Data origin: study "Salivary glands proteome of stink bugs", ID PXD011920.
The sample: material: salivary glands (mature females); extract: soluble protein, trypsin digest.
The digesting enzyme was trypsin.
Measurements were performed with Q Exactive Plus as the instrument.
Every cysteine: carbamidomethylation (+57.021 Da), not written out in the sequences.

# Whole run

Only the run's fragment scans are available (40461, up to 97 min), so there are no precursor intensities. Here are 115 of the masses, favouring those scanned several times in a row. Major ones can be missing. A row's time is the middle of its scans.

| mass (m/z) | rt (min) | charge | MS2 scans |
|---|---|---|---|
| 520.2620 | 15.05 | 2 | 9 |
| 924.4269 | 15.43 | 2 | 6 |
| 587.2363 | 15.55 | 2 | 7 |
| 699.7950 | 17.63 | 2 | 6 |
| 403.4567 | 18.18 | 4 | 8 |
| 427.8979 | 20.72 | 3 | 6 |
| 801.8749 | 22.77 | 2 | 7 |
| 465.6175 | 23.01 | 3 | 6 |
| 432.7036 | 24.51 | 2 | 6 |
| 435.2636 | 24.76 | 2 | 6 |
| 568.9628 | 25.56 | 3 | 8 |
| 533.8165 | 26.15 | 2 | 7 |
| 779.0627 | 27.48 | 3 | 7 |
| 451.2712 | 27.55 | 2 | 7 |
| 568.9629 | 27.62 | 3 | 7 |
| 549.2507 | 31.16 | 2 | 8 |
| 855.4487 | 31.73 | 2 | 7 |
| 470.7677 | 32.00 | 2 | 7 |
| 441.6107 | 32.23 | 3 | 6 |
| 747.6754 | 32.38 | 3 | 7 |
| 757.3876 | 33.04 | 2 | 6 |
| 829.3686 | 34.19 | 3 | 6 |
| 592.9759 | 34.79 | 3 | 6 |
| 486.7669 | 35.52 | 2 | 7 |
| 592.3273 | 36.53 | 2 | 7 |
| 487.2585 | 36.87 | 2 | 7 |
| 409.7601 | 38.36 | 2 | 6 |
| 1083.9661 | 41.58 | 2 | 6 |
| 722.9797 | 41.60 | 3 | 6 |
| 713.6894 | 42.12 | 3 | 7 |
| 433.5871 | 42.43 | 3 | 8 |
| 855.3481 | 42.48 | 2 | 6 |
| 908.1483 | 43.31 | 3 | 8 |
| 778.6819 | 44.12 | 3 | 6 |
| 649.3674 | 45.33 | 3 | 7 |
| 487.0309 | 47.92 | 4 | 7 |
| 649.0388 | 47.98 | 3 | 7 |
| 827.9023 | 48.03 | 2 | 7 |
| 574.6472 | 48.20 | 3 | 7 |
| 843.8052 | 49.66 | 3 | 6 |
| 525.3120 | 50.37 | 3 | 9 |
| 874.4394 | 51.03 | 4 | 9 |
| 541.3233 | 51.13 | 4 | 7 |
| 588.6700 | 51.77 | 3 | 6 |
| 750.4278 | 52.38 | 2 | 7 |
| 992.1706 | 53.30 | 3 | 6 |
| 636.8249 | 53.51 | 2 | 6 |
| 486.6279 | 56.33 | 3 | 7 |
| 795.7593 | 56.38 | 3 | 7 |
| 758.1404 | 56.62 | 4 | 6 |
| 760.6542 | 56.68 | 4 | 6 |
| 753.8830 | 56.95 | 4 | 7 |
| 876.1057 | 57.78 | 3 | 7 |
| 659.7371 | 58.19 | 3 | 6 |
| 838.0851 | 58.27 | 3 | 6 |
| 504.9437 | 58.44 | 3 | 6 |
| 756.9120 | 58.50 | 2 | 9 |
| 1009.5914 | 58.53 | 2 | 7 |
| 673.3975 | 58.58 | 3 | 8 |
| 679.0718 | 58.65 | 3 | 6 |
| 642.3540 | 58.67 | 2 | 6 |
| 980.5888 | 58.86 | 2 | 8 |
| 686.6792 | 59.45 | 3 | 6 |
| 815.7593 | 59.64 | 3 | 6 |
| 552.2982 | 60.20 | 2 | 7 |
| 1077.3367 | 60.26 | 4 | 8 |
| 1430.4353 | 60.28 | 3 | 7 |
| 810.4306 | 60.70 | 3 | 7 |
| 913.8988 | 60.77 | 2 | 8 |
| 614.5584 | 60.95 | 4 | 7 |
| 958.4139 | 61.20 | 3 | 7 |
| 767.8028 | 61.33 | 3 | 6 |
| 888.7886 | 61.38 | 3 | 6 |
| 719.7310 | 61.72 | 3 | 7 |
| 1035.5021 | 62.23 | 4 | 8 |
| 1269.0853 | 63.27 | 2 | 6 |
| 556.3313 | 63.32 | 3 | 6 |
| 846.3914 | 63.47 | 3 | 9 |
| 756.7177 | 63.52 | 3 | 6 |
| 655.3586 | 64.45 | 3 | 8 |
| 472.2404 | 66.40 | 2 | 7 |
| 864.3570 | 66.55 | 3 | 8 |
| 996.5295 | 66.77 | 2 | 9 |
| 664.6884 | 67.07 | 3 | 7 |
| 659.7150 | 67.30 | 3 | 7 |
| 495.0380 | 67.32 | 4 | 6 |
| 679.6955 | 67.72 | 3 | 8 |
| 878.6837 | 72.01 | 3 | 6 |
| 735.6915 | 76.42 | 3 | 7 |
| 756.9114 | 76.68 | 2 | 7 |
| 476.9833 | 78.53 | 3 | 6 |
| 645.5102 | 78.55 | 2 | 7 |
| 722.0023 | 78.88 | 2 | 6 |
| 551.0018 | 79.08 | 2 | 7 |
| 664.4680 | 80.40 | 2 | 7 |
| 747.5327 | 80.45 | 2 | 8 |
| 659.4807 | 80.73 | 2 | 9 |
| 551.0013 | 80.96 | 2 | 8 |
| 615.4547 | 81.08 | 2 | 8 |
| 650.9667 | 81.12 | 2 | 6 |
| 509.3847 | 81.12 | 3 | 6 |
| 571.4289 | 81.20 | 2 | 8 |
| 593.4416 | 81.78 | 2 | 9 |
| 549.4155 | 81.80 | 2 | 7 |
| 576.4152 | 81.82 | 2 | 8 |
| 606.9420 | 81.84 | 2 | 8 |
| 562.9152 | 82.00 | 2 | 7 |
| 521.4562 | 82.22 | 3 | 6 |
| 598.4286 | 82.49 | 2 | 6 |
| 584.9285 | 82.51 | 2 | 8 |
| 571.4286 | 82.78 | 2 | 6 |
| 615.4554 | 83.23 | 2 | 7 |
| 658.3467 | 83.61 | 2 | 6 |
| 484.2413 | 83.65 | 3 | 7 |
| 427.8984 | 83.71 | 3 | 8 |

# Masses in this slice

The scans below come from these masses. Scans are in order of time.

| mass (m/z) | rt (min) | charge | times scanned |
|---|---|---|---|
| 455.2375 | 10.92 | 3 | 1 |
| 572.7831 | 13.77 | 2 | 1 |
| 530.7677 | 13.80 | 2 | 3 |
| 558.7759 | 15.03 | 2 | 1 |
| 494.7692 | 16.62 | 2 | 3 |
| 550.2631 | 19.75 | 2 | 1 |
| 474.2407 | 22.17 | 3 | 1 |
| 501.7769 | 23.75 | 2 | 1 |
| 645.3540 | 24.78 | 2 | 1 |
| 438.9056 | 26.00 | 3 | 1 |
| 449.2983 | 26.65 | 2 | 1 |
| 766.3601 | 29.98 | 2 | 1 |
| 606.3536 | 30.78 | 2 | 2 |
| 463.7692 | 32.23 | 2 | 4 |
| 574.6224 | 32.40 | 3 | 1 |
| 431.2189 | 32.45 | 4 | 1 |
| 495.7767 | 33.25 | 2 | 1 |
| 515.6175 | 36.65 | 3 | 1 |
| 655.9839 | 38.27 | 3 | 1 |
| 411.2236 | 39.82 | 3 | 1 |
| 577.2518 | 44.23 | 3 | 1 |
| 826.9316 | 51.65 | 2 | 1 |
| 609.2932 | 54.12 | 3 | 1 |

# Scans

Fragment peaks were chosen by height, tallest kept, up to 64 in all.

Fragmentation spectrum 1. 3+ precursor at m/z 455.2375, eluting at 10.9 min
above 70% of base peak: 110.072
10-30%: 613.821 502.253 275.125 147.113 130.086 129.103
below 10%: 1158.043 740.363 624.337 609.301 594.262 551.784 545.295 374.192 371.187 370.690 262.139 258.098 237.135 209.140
Ion assignments: 110.072 (imm(H)); 502.253 (b8^2); 275.125 (b2); 613.821 (y10^2); 129.103 (y1-H2O); 147.113 (y1); 130.086 (y1-NH3); 262.139 (y2); 545.295 (y9^2); 609.301 (b10^2); 624.337 (b5); 370.690 (y6^2); 237.135 (int HV); 740.363 (y6); 551.784 (b9^2); 209.140 (int HV-CO); 374.192 (b3)
Putative IDs:
1) HHVLHHQNVDK: confident, 99%

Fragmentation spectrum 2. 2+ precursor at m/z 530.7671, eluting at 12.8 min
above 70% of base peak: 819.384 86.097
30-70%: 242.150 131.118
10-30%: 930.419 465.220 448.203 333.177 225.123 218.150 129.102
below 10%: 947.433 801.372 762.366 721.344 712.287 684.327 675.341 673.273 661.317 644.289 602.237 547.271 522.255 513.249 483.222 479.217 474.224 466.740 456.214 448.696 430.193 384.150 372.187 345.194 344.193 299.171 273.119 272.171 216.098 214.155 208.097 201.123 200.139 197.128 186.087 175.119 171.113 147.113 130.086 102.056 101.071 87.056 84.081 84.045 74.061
Ion assignments: 86.097 (imm(L/I)); 819.384 (y8); 242.150 (b2); 218.150 (y2); 225.123 (b2-NH3); 465.220 (y9-H2O^2); 448.203 (y4); 129.102 (y1-H2O); 930.419 (y9-NH3); 333.177 (y3); 147.113 (y1); 522.255 (parent-NH3^2); 661.317 (y6); 801.372 (y8-H2O); 762.366 (y7); 547.271 (y5); 84.081 (imm(K-NH3)); 130.086 (y1-NH3); 214.155 (a2); 84.045 (imm(Q-NH3)); 299.171 (b3); 87.056 (imm(N)); 474.224 (y9^2); 273.119 (int GTN); 200.139 (y2-H2O); 372.187 (int GTNV); 74.061 (imm(T)); 101.071 (imm(Q)); 644.289 (y6-NH3); 201.123 (y2-NH3); 186.087 (int QG); 216.098 (int TN); 430.193 (y4-H2O)
Putative IDs:
1) LQGTNVDDAK: confident, 99%

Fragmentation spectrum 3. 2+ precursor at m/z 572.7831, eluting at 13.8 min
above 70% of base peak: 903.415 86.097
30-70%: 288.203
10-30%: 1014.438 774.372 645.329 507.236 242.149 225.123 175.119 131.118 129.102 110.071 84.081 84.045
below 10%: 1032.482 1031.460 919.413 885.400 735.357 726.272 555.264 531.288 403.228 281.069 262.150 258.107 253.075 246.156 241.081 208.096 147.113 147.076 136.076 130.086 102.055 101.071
Ion assignments: 86.097 (imm(L/I)); 903.415 (y7); 288.203 (y2); 242.149 (b2); 507.236 (y8-H2O^2); 175.119 (y1); 774.372 (y6); 645.329 (y5); 225.123 (b2-NH3); 1014.438 (y8-NH3); 84.045 (imm(E-H2O)); 531.288 (y4); 885.400 (y7-H2O); 102.055 (imm(E)); 403.228 (y3); 258.107 (int QE); 101.071 (imm(Q))
Putative IDs:
1) IQEENQDLR: confident, 99%

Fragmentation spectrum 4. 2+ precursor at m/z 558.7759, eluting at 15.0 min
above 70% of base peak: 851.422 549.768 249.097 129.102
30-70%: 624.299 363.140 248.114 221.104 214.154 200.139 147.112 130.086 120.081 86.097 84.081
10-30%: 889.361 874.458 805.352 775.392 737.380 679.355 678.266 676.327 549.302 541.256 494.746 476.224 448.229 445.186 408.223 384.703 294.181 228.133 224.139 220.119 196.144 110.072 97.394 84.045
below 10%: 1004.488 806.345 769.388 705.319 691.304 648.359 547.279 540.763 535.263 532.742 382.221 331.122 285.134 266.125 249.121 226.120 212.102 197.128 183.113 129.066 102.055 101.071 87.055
Ion assignments: 249.097 (b2-NH3); 549.768 (parent-H2O^2); 129.102 (y1-H2O); 851.422 (y7); 120.081 (imm(F)); 363.140 (b3-NH3); 86.097 (imm(L/I)); 624.299 (y5); 84.081 (imm(K-NH3)); 147.112 (y1); 130.086 (y1-NH3); 248.114 (b2-H2O); 200.139 (int NL-CO); 294.181 (y2); 110.072 (imm(H)); 476.224 (b4-NH3); 737.380 (y6); 805.352 (b7-H2O); 494.746 (y8^2); 408.223 (y3); 228.133 (int NL); 84.045 (imm(E-H2O)); 806.345 (b7-NH3); 101.071 (a1); 266.125 (b2); 331.122 (int SEN); 102.055 (imm(E)); 87.055 (imm(N))
Putative IDs:
1) QHNLSENFK: confident, 99%

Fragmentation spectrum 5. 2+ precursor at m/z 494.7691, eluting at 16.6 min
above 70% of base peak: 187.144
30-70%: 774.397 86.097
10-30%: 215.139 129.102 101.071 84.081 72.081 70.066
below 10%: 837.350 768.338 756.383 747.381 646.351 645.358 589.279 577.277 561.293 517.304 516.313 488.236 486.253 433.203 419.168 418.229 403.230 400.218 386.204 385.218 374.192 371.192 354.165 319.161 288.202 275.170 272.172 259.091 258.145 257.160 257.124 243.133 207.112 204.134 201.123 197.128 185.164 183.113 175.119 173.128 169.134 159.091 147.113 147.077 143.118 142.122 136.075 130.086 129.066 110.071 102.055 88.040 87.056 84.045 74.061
Ion assignments: 187.144 (a2); 774.397 (y6); 86.097 (imm(L/I)); 215.139 (b2); 129.102 (y1-H2O); 101.071 (imm(Q)); 84.081 (imm(K-NH3)); 147.113 (y1); 84.045 (imm(E-H2O)); 516.313 (y4); 74.061 (a1); 756.383 (y6-H2O); 275.170 (y2); 645.358 (y5); 486.253 (parent-NH3^2); 130.086 (y1-NH3); 258.145 (y2-NH3); 386.204 (y3-NH3); 197.128 (b2-H2O); 385.218 (y3-H2O); 102.055 (imm(E)); 257.160 (y2-H2O); 403.230 (y3); 371.192 (int ELQ); 243.133 (int IE); 259.091 (int EE); 257.124 (int QQ)
Putative IDs:
1) TIEELQQK: probable, 95%

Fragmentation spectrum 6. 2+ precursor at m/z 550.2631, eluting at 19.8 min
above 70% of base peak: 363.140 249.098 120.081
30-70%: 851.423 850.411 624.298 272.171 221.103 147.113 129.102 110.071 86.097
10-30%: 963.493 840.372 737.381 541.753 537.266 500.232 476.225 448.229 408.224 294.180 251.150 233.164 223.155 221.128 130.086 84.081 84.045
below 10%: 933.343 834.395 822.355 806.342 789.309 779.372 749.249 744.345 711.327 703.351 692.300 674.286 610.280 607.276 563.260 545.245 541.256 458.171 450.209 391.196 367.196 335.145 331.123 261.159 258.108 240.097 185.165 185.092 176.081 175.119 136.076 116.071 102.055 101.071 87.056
Compared with scan 4, the neutral mass is about 17.03 Da lighter. Shared peaks include scan 4's y1, y2, y3, y5, y6 and y7. Shifted by that mass: scan 4's b2 to 249.098.
Ion assignments: 120.081 (imm(F)); 363.140 (b3); 249.098 (b2); 624.298 (y5); 221.103 (a2); 86.097 (imm(L/I)); 110.071 (imm(H)); 851.423 (y7); 129.102 (y1-H2O); 147.113 (y1); 84.081 (imm(K-NH3)); 476.225 (b4); 737.381 (y6); 130.086 (y1-NH3); 541.753 (parent-NH3^2); 448.229 (a4); 294.180 (y2); 408.224 (y3); 537.266 (y4); 84.045 (a1); 806.342 (b7); 335.145 (a3); 87.056 (imm(N)); 563.260 (b5); 331.123 (int SEN); 545.245 (b5-H2O); 541.256 (parent-H2O^2); 674.286 (b6-H2O); 789.309 (b7-NH3); 102.055 (imm(E)); 834.395 (y7-NH3); 391.196 (y3-NH3); 101.071 (imm(Q)); 607.276 (y5-NH3); 692.300 (b6)
Putative IDs:
1) (-17.03)-QHNLSENFK: confident, 99%

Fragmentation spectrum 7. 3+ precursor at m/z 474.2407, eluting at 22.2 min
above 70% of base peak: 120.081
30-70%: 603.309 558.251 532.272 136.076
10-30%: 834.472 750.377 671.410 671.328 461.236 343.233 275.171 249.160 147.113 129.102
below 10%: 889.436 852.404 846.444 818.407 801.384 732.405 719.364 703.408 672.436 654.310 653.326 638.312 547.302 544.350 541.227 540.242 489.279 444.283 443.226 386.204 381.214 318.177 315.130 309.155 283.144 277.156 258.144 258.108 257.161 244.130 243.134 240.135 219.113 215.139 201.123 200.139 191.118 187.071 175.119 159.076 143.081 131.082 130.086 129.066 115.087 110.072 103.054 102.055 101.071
Ion assignments: 120.081 (imm(F)); 558.251 (b5); 603.309 (y6); 532.272 (y5); 129.102 (y1-H2O); 461.236 (y4); 750.377 (y7); 147.113 (y1); 275.171 (y2); 258.144 (y2-NH3); 818.407 (b7); 801.384 (b7-NH3); 101.071 (imm(Q)); 130.086 (y1-NH3); 443.226 (b4); 315.130 (int DAQ); 257.161 (y2-H2O); 115.087 (int AA-CO); 191.118 (int FA-CO); 187.071 (int DA); 258.108 (int EQ); 159.076 (int DA-CO); 540.242 (b5-H2O); 654.310 (b6-NH3); 653.326 (b6-H2O); 541.227 (b5-NH3); 129.066 (int AG); 219.113 (int FA); 889.436 (b8); 143.081 (int AA); 244.130 (b2); 102.055 (imm(E)); 386.204 (y3-H2O)
Putative IDs:
1) KDAQDLFAAGEQK: confident, 99%
Probably co-isolated: LYGAVTPVK/2 at m/z 474.28, with 277.156 (b2); 343.233 (y3); 444.283 (y4); 671.410 (y7); 834.472 (y8)

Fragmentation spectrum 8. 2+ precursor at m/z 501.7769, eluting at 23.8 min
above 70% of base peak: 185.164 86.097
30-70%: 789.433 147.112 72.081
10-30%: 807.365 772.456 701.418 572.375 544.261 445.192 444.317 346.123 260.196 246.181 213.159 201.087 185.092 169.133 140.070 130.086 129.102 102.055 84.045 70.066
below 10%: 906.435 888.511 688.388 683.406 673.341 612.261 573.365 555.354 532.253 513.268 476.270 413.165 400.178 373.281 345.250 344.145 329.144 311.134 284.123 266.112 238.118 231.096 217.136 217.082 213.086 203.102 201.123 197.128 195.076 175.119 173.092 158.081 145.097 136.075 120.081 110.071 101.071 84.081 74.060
Ion assignments: 86.097 (imm(L/I)); 147.112 (y1); 772.456 (y7); 129.102 (y1-H2O); 572.375 (y5); 444.317 (y4); 701.418 (y6); 260.196 (y2); 102.055 (a1); 130.086 (y1-NH3); 84.045 (imm(E-H2O)); 84.081 (imm(K-NH3)); 213.086 (b2-H2O); 612.261 (b6-H2O); 203.102 (a2); 373.281 (y3); 555.354 (y5-NH3); 683.406 (y6-H2O); 74.060 (imm(T)); 329.144 (int AEQ); 413.165 (b4-H2O); 311.134 (int AEQ-H2O); 101.071 (imm(Q)); 231.096 (b2); 284.123 (b3-H2O)
Putative IDs:
1) ETAEQALLK: confident, 99%

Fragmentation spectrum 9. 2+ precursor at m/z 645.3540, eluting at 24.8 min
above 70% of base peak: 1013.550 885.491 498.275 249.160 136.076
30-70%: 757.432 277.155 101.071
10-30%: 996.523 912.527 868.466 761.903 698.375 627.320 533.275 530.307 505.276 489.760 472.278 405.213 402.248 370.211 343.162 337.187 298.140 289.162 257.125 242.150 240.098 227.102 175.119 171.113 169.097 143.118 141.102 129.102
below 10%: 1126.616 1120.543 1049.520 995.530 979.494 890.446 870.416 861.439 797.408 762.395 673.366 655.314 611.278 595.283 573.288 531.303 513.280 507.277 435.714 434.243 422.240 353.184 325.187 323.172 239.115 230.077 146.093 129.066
Ion assignments: 885.491 (y7); 249.160 (a2); 136.076 (imm(Y)); 1013.550 (y8); 757.432 (y6); 101.071 (imm(Q)); 277.155 (b2); 996.523 (y8-NH3); 289.162 (y2); 405.213 (b3); 402.248 (y3); 257.125 (int QQ); 242.150 (int LQ); 868.466 (y7-NH3); 175.119 (y1); 530.307 (y4); 533.275 (b4); 627.320 (y5-NH3); 505.276 (a4); 370.211 (int LQQ); 507.277 (y8^2); 513.280 (y4-NH3)
Putative IDs:
1) YLQQINQLNR: confident, 99%

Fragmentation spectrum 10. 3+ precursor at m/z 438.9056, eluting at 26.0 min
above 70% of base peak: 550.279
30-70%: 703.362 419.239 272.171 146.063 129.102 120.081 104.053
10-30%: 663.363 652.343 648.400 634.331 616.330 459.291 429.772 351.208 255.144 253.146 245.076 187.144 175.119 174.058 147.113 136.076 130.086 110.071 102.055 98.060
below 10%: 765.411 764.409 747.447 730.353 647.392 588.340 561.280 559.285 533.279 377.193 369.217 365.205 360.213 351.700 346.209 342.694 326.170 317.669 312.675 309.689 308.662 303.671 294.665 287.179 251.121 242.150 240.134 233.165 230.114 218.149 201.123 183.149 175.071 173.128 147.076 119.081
Ion assignments: 550.279 (y4); 272.171 (y2); 419.239 (y3); 104.053 (imm(M)); 120.081 (imm(F)); 175.119 (y1); 663.363 (y5); 255.144 (y2-NH3); 634.331 (b6-H2O); 102.055 (a1); 110.071 (imm(H)); 652.343 (b6); 533.279 (b5-H2O); 764.409 (y6); 201.123 (int VT); 173.128 (int VT-CO); 317.669 (b6-H2O^2); 377.193 (b3-H2O); 240.134 (b2-H2O)
Putative IDs:
1) EKHGVTIMFPR: confident, 99%

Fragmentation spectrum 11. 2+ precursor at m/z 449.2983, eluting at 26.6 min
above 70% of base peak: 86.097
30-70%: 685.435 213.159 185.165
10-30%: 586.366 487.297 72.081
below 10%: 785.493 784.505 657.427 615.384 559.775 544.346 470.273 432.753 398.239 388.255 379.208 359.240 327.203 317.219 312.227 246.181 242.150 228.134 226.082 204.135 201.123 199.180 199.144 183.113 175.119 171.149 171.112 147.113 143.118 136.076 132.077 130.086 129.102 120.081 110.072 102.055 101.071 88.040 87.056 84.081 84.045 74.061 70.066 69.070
Ion assignments: 86.097 (imm(L/I)); 685.435 (y6); 185.165 (a2); 213.159 (b2); 72.081 (imm(V)); 586.366 (y5); 487.297 (y4); 171.149 (int VV-CO); 175.119 (y1); 199.144 (int VV); 312.227 (b3); 784.505 (y7); 359.240 (y3); 84.045 (imm(Q-NH3)); 398.239 (int VVQA); 228.134 (int VQ); 101.071 (imm(Q)); 327.203 (int VVQ); 470.273 (y4-NH3)
Putative IDs:
1) IVVVQAIR: confident, 99%

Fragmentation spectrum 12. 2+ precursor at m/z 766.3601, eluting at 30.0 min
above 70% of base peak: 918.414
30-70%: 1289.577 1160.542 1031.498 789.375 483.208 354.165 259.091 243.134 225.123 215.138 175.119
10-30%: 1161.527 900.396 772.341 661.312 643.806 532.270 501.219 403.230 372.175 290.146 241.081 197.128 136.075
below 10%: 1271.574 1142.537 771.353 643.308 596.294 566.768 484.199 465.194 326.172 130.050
Ion assignments: 918.414 (y7); 215.138 (a2); 789.375 (y6); 1031.498 (y8); 1160.542 (y9); 1289.577 (y10); 354.165 (b3-H2O); 243.134 (b2); 259.091 (int EE); 225.123 (b2-H2O); 175.119 (y1); 483.208 (b4-H2O); 372.175 (b3); 661.312 (y5); 532.270 (y4); 900.396 (y7-H2O); 241.081 (int EE-H2O); 403.230 (y3); 772.341 (y6-NH3); 290.146 (y2); 501.219 (b4); 596.294 (b5-H2O); 1142.537 (y9-H2O); 1271.574 (y10-H2O); 643.308 (y5-H2O)
Putative IDs:
1) ELEELEQEELDR: confident, 99%

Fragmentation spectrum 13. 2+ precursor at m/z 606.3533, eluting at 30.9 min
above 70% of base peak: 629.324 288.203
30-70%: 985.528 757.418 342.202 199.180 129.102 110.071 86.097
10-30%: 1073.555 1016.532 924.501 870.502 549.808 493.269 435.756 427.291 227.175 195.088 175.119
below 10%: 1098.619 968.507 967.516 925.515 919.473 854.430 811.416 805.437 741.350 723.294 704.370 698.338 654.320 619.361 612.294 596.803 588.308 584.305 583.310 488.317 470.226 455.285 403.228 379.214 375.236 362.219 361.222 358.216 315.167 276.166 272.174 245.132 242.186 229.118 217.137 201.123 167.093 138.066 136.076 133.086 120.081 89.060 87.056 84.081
Ion assignments: 288.203 (y2); 629.324 (y5); 342.202 (b3); 86.097 (imm(L/I)); 199.180 (a2); 985.528 (y8); 757.418 (y6); 227.175 (b2); 924.501 (b8); 493.269 (y8^2); 427.291 (a4); 175.119 (y1); 549.808 (y9^2); 870.502 (y7); 435.756 (y7^2); 379.214 (y6^2); 201.123 (int LD-CO); 242.186 (int IK); 455.285 (b4); 84.081 (imm(K-NH3)); 470.226 (int KPED); 967.516 (y8-H2O); 403.228 (y3); 229.118 (int LD); 968.507 (y8-NH3); 1098.619 (y9); 315.167 (y5^2); 612.294 (y5-NH3)
Putative IDs:
1) ILDIKPEDLR: confident, 99%

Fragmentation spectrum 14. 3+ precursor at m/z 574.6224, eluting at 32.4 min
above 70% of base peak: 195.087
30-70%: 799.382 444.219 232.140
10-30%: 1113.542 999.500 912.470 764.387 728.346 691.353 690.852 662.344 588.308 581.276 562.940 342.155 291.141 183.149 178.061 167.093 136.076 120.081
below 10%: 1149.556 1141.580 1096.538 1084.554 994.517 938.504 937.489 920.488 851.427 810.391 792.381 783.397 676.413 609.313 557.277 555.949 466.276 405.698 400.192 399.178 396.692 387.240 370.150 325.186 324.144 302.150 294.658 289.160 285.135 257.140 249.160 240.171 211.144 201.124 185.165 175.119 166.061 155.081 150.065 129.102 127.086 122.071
Ion assignments: 195.087 (b2); 444.219 (y4); 232.140 (y2); 799.382 (y7); 581.276 (y5); 728.346 (y6); 342.155 (b3); 167.093 (a2); 1113.542 (y10); 183.149 (int PI-CO); 764.387 (y14^2); 120.081 (imm(F)); 691.353 (y13^2 iso1); 912.470 (y8); 690.852 (y13^2); 999.500 (y9); 291.141 (y5^2); 662.344 (y12^2); 994.517 (b10); 1141.580 (b11); 324.144 (b3-H2O); 399.178 (b4); 810.391 (b8); 155.081 (int GP); 609.313 (b6); 285.135 (int HF); 396.692 (b8-H2O^2); 175.119 (y1); 557.277 (y10^2); 325.186 (int PIN); 792.381 (b8-H2O); 211.144 (int PI); 127.086 (int GP-CO); 400.192 (y7^2); 405.698 (b8^2); 257.140 (int HF-CO); 302.150 (int FGP); 201.124 (int SL)
Putative IDs:
1) GHFGPINSLAFHPDGR: confident, 99%

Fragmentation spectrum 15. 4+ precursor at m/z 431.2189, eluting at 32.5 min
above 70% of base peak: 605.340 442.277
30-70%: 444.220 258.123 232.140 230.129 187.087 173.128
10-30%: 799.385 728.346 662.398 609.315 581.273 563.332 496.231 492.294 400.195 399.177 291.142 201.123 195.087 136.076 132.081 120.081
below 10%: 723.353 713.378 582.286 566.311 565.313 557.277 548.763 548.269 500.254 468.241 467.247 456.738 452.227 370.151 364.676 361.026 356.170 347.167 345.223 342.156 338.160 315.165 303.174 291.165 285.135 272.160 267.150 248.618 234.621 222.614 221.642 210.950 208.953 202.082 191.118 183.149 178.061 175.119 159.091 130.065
Same neutral mass as scan 14, at another charge and at about the same time. Recurring here: scan 14's y2, y4, y5, y5^2, y6, y7, y7^2 and y10^2.
Ion assignments: 444.220 (y4); 232.140 (y2); 120.081 (imm(F)); 399.177 (b4); 400.195 (y7^2); 581.273 (y5); 799.385 (y7); 496.231 (b5); 291.142 (y5^2); 609.315 (b6); 728.346 (y6); 195.087 (b2); 456.738 (y8^2); 500.254 (y9^2); 548.763 (y10-NH3^2); 248.618 (b5^2); 175.119 (y1); 356.170 (int AFH); 364.676 (y6^2); 342.156 (b3); 557.277 (y10^2); 222.614 (y4^2); 548.269 (y10-H2O^2); 272.160 (int SLA); 723.353 (b7); 347.167 (y3); 315.165 (int INS)
Putative IDs:
1) GHFGPINSLAFHPDGR: confident, 99%

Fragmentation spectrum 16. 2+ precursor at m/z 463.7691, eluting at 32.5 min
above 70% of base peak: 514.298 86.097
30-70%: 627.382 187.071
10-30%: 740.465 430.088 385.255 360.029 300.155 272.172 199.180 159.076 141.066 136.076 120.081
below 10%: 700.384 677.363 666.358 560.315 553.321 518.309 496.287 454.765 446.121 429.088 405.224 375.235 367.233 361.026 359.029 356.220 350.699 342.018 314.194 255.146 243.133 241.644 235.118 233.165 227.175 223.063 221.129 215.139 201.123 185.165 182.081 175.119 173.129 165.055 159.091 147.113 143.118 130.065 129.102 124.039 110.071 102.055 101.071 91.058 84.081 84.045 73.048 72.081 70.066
Ion assignments: 86.097 (imm(L/I)); 514.298 (y4); 627.382 (y5); 187.071 (b2); 199.180 (int LI-CO); 300.155 (b3); 740.465 (y6); 159.076 (a2); 385.255 (y3); 272.172 (y2); 70.066 (imm(P)); 227.175 (int LI); 175.119 (y1); 255.146 (y2-NH3); 496.287 (y4-H2O); 243.133 (int EL); 314.194 (y5^2); 84.045 (imm(E-H2O)); 102.055 (imm(E)); 454.765 (parent-H2O^2); 356.220 (int ELI); 215.139 (int EL-CO)
Putative IDs:
1) GELIEIPR: confident, 99%

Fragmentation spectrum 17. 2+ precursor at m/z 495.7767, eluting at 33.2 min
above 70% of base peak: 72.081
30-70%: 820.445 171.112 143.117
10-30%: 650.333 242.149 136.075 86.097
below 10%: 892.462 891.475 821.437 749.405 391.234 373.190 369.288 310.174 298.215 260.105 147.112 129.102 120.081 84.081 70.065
Ion assignments: 72.081 (imm(V)); 171.112 (b2); 143.117 (a2); 820.445 (y7); 650.333 (y5); 86.097 (imm(L/I)); 242.149 (b3); 749.405 (y6); 129.102 (y1-H2O); 147.112 (y1); 391.234 (y3); 373.190 (int MQL); 891.475 (y8); 260.105 (int MQ); 84.081 (imm(K-NH3))
Putative IDs:
1) VAAVMQLMK: confident, 99%

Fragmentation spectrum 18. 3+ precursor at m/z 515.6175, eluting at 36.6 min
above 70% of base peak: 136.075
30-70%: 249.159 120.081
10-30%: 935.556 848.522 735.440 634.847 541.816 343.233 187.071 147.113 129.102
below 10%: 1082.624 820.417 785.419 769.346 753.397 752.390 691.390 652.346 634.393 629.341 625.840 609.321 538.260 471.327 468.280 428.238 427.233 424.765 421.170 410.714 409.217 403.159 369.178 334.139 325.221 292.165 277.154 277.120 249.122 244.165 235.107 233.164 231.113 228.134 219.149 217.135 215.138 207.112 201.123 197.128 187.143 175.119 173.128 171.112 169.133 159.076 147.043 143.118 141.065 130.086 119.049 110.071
Ion assignments: 136.075 (imm(Y)); 249.159 (a2); 120.081 (imm(F)); 343.233 (y3); 735.440 (y6); 129.102 (y1-H2O); 634.847 (y11^2); 935.556 (y8); 147.113 (y1); 187.071 (int GE); 848.522 (y7); 541.816 (y9^2); 277.154 (b2); 130.086 (y1-NH3); 634.393 (y5); 471.327 (y4); 249.122 (int EF-CO); 159.076 (int GE-CO); 1082.624 (y9); 173.128 (int SL-CO); 468.280 (y8^2); 169.133 (int PV-CO); 334.139 (int GEF); 292.165 (int YK); 691.390 (y12^2); 201.123 (int SL); 235.107 (int FS); 421.170 (int GEFS); 625.840 (y11-H2O^2); 187.143 (int LT-CO); 171.112 (int LG); 215.138 (int LT); 197.128 (int PV); 325.221 (y3-H2O); 143.118 (int LG-CO); 207.112 (int FS-CO); 277.120 (int EF); 424.765 (y7^2)
Putative IDs:
1) YLGEFSLTYKPVK: confident, 99%

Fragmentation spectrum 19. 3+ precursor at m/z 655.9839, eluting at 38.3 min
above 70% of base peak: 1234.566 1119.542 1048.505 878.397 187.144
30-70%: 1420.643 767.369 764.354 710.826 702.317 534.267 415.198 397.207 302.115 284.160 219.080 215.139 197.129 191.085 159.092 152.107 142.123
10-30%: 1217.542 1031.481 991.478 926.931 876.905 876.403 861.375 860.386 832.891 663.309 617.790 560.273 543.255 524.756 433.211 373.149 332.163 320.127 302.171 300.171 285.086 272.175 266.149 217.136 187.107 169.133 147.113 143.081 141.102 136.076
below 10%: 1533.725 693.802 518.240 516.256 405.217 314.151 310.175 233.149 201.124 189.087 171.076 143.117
Ion assignments: 187.144 (a2); 878.397 (y7); 1234.566 (y11); 1048.505 (y9); 1119.542 (y10); 159.092 (imm(W)); 215.139 (b2); 1420.643 (y12); 219.080 (int SM); 710.826 (y12^2); 284.160 (b3-H2O); 191.085 (int SM-CO); 302.115 (int WD); 534.267 (y4); 415.198 (b4-H2O); 767.369 (y13^2); 702.317 (y12-NH3^2); 764.354 (y6); 397.207 (y3); 197.129 (b2-H2O); 332.163 (int SML); 876.905 (y15^2 iso1); 617.790 (y11^2); 560.273 (y10^2); 320.127 (int TSM); 991.478 (y8); 300.171 (int LW); 272.175 (int LW-CO); 876.403 (y15^2); 147.113 (y1); 433.211 (b4); 136.076 (imm(Y)); 663.309 (y5); 524.756 (y9^2); 926.931 (y16^2); 861.375 (y7-NH3); 302.171 (b3); 373.149 (int WDA); 1217.542 (y11-NH3); 1031.481 (y9-NH3); 832.891 (y14^2); 860.386 (y7-H2O); 189.087 (int TS); 1533.725 (y13); 518.240 (int SMLW); 310.175 (y2); 405.217 (a4); 314.151 (int SML-H2O); 516.256 (y4-H2O); 171.076 (int TS-H2O)
Putative IDs:
1) LTSMLWDAGINTEHSYK: confident, 99%

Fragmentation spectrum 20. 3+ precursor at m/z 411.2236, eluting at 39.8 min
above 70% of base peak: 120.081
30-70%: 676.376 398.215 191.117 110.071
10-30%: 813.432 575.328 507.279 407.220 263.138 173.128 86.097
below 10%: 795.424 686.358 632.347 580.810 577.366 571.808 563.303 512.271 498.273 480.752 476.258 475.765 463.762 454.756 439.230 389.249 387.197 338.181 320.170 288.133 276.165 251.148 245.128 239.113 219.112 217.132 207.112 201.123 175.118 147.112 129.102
Ion assignments: 120.081 (imm(F)); 191.117 (a2); 676.376 (y5); 398.215 (y6-H2O^2); 110.071 (imm(H)); 407.220 (y6^2); 575.328 (y4); 507.279 (y8^2); 813.432 (y6); 173.128 (int SL-CO); 86.097 (imm(L/I)); 389.249 (y3); 338.181 (int SLH); 498.273 (y8-H2O^2); 219.112 (b2); 175.118 (y1); 580.810 (y9^2); 571.808 (y9-H2O^2); 239.113 (int HT); 320.170 (int SLH-H2O); 276.165 (y2); 463.762 (y7^2); 454.756 (y7-H2O^2); 251.148 (int LH); 201.123 (int SL); 795.424 (y6-H2O); 439.230 (int SLHT); 288.133 (b3-H2O)
Putative IDs:
1) AFSLHTWLTR: confident, 99%

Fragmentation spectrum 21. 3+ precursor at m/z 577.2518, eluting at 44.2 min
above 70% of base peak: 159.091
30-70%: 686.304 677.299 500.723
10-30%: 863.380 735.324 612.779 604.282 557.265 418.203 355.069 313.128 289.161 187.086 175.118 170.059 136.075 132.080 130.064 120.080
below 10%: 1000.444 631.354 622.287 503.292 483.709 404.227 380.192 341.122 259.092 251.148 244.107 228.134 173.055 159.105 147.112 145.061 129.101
Ion assignments: 159.091 (imm(W)); 686.304 (y10^2); 500.723 (y7^2); 677.299 (y10-H2O^2); 863.380 (y6); 735.324 (y5); 604.282 (y4); 289.161 (y2); 557.265 (y8^2); 612.779 (y9-H2O^2); 418.203 (y3); 175.118 (y1); 1000.444 (y7); 145.061 (a2); 173.055 (b2); 244.107 (int GW); 251.148 (int LH); 341.122 (b3-H2O); 259.092 (int EE); 380.192 (int ELH)
Putative IDs:
1) DGWEELHQMWENR: confident, 99%

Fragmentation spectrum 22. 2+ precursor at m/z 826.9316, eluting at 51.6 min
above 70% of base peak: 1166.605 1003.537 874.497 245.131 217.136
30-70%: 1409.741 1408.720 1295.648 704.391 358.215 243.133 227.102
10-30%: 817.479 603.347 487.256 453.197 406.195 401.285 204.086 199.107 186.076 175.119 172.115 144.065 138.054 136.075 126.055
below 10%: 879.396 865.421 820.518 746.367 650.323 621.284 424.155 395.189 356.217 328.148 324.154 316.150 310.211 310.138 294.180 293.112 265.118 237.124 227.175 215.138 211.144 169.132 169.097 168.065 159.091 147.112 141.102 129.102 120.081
Ion assignments: 1166.605 (y10); 874.497 (y8); 217.136 (a2); 245.131 (b2); 1003.537 (y9); 1295.648 (y11); 1408.720 (y12); 704.391 (y6); 243.133 (int LE); 358.215 (b3); 175.119 (y1); 487.256 (b4); 401.285 (y3); 136.075 (imm(Y)); 406.195 (int LEY); 817.479 (y7); 603.347 (y5); 227.175 (int IL); 293.112 (int EY); 265.118 (int EY-CO); 215.138 (int LT); 650.323 (b5); 356.217 (int ILE); 316.150 (int SDL)
Putative IDs:
1) MILEYEGLTSDLLR: confident, 99%

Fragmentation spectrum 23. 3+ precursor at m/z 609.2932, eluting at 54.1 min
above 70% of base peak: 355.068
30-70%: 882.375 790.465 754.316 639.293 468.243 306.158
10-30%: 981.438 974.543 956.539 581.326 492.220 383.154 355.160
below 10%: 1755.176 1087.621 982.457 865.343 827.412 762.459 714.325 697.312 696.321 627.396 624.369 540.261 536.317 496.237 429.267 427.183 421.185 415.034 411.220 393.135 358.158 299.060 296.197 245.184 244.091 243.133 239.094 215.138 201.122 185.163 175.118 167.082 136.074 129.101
Ion assignments: 306.158 (y2); 754.316 (y6); 882.375 (y7); 639.293 (y5); 492.220 (y4); 981.438 (y8); 865.343 (y7-NH3); 358.158 (b3); 215.138 (a2); 827.412 (b8-H2O); 243.133 (b2); 175.118 (y1); 540.261 (b5-H2O); 714.325 (b7-H2O); 421.185 (y3)
Putative IDs:
1) LEDLSSSIVQDFADMR: confident, 99%

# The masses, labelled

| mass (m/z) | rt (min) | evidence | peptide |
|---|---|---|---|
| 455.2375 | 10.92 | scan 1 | HHVLHHQNVDK |
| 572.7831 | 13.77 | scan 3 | IQEENQDLR |
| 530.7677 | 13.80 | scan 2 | LQGTNVDDAK |
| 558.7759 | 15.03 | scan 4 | QHNLSENFK |
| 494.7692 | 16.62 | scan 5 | TIEELQQK |
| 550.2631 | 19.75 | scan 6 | (-17.03)-QHNLSENFK |
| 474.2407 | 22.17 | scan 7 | KDAQDLFAAGEQK |
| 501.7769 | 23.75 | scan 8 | ETAEQALLK |
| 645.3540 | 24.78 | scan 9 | YLQQINQLNR |
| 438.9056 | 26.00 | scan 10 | EKHGVTIMFPR |
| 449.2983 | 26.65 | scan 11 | IVVVQAIR |
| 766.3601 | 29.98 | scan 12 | ELEELEQEELDR |
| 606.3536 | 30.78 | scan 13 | ILDIKPEDLR |
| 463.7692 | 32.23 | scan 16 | GELIEIPR |
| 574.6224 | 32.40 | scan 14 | GHFGPINSLAFHPDGR |
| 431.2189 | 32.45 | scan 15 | GHFGPINSLAFHPDGR |
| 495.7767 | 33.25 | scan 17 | VAAVMQLMK |
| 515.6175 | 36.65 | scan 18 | YLGEFSLTYKPVK |
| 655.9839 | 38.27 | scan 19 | LTSMLWDAGINTEHSYK |
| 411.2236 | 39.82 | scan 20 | AFSLHTWLTR |
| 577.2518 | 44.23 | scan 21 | DGWEELHQMWENR |
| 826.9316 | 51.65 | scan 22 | MILEYEGLTSDLLR |
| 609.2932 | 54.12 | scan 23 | LEDLSSSIVQDFADMR |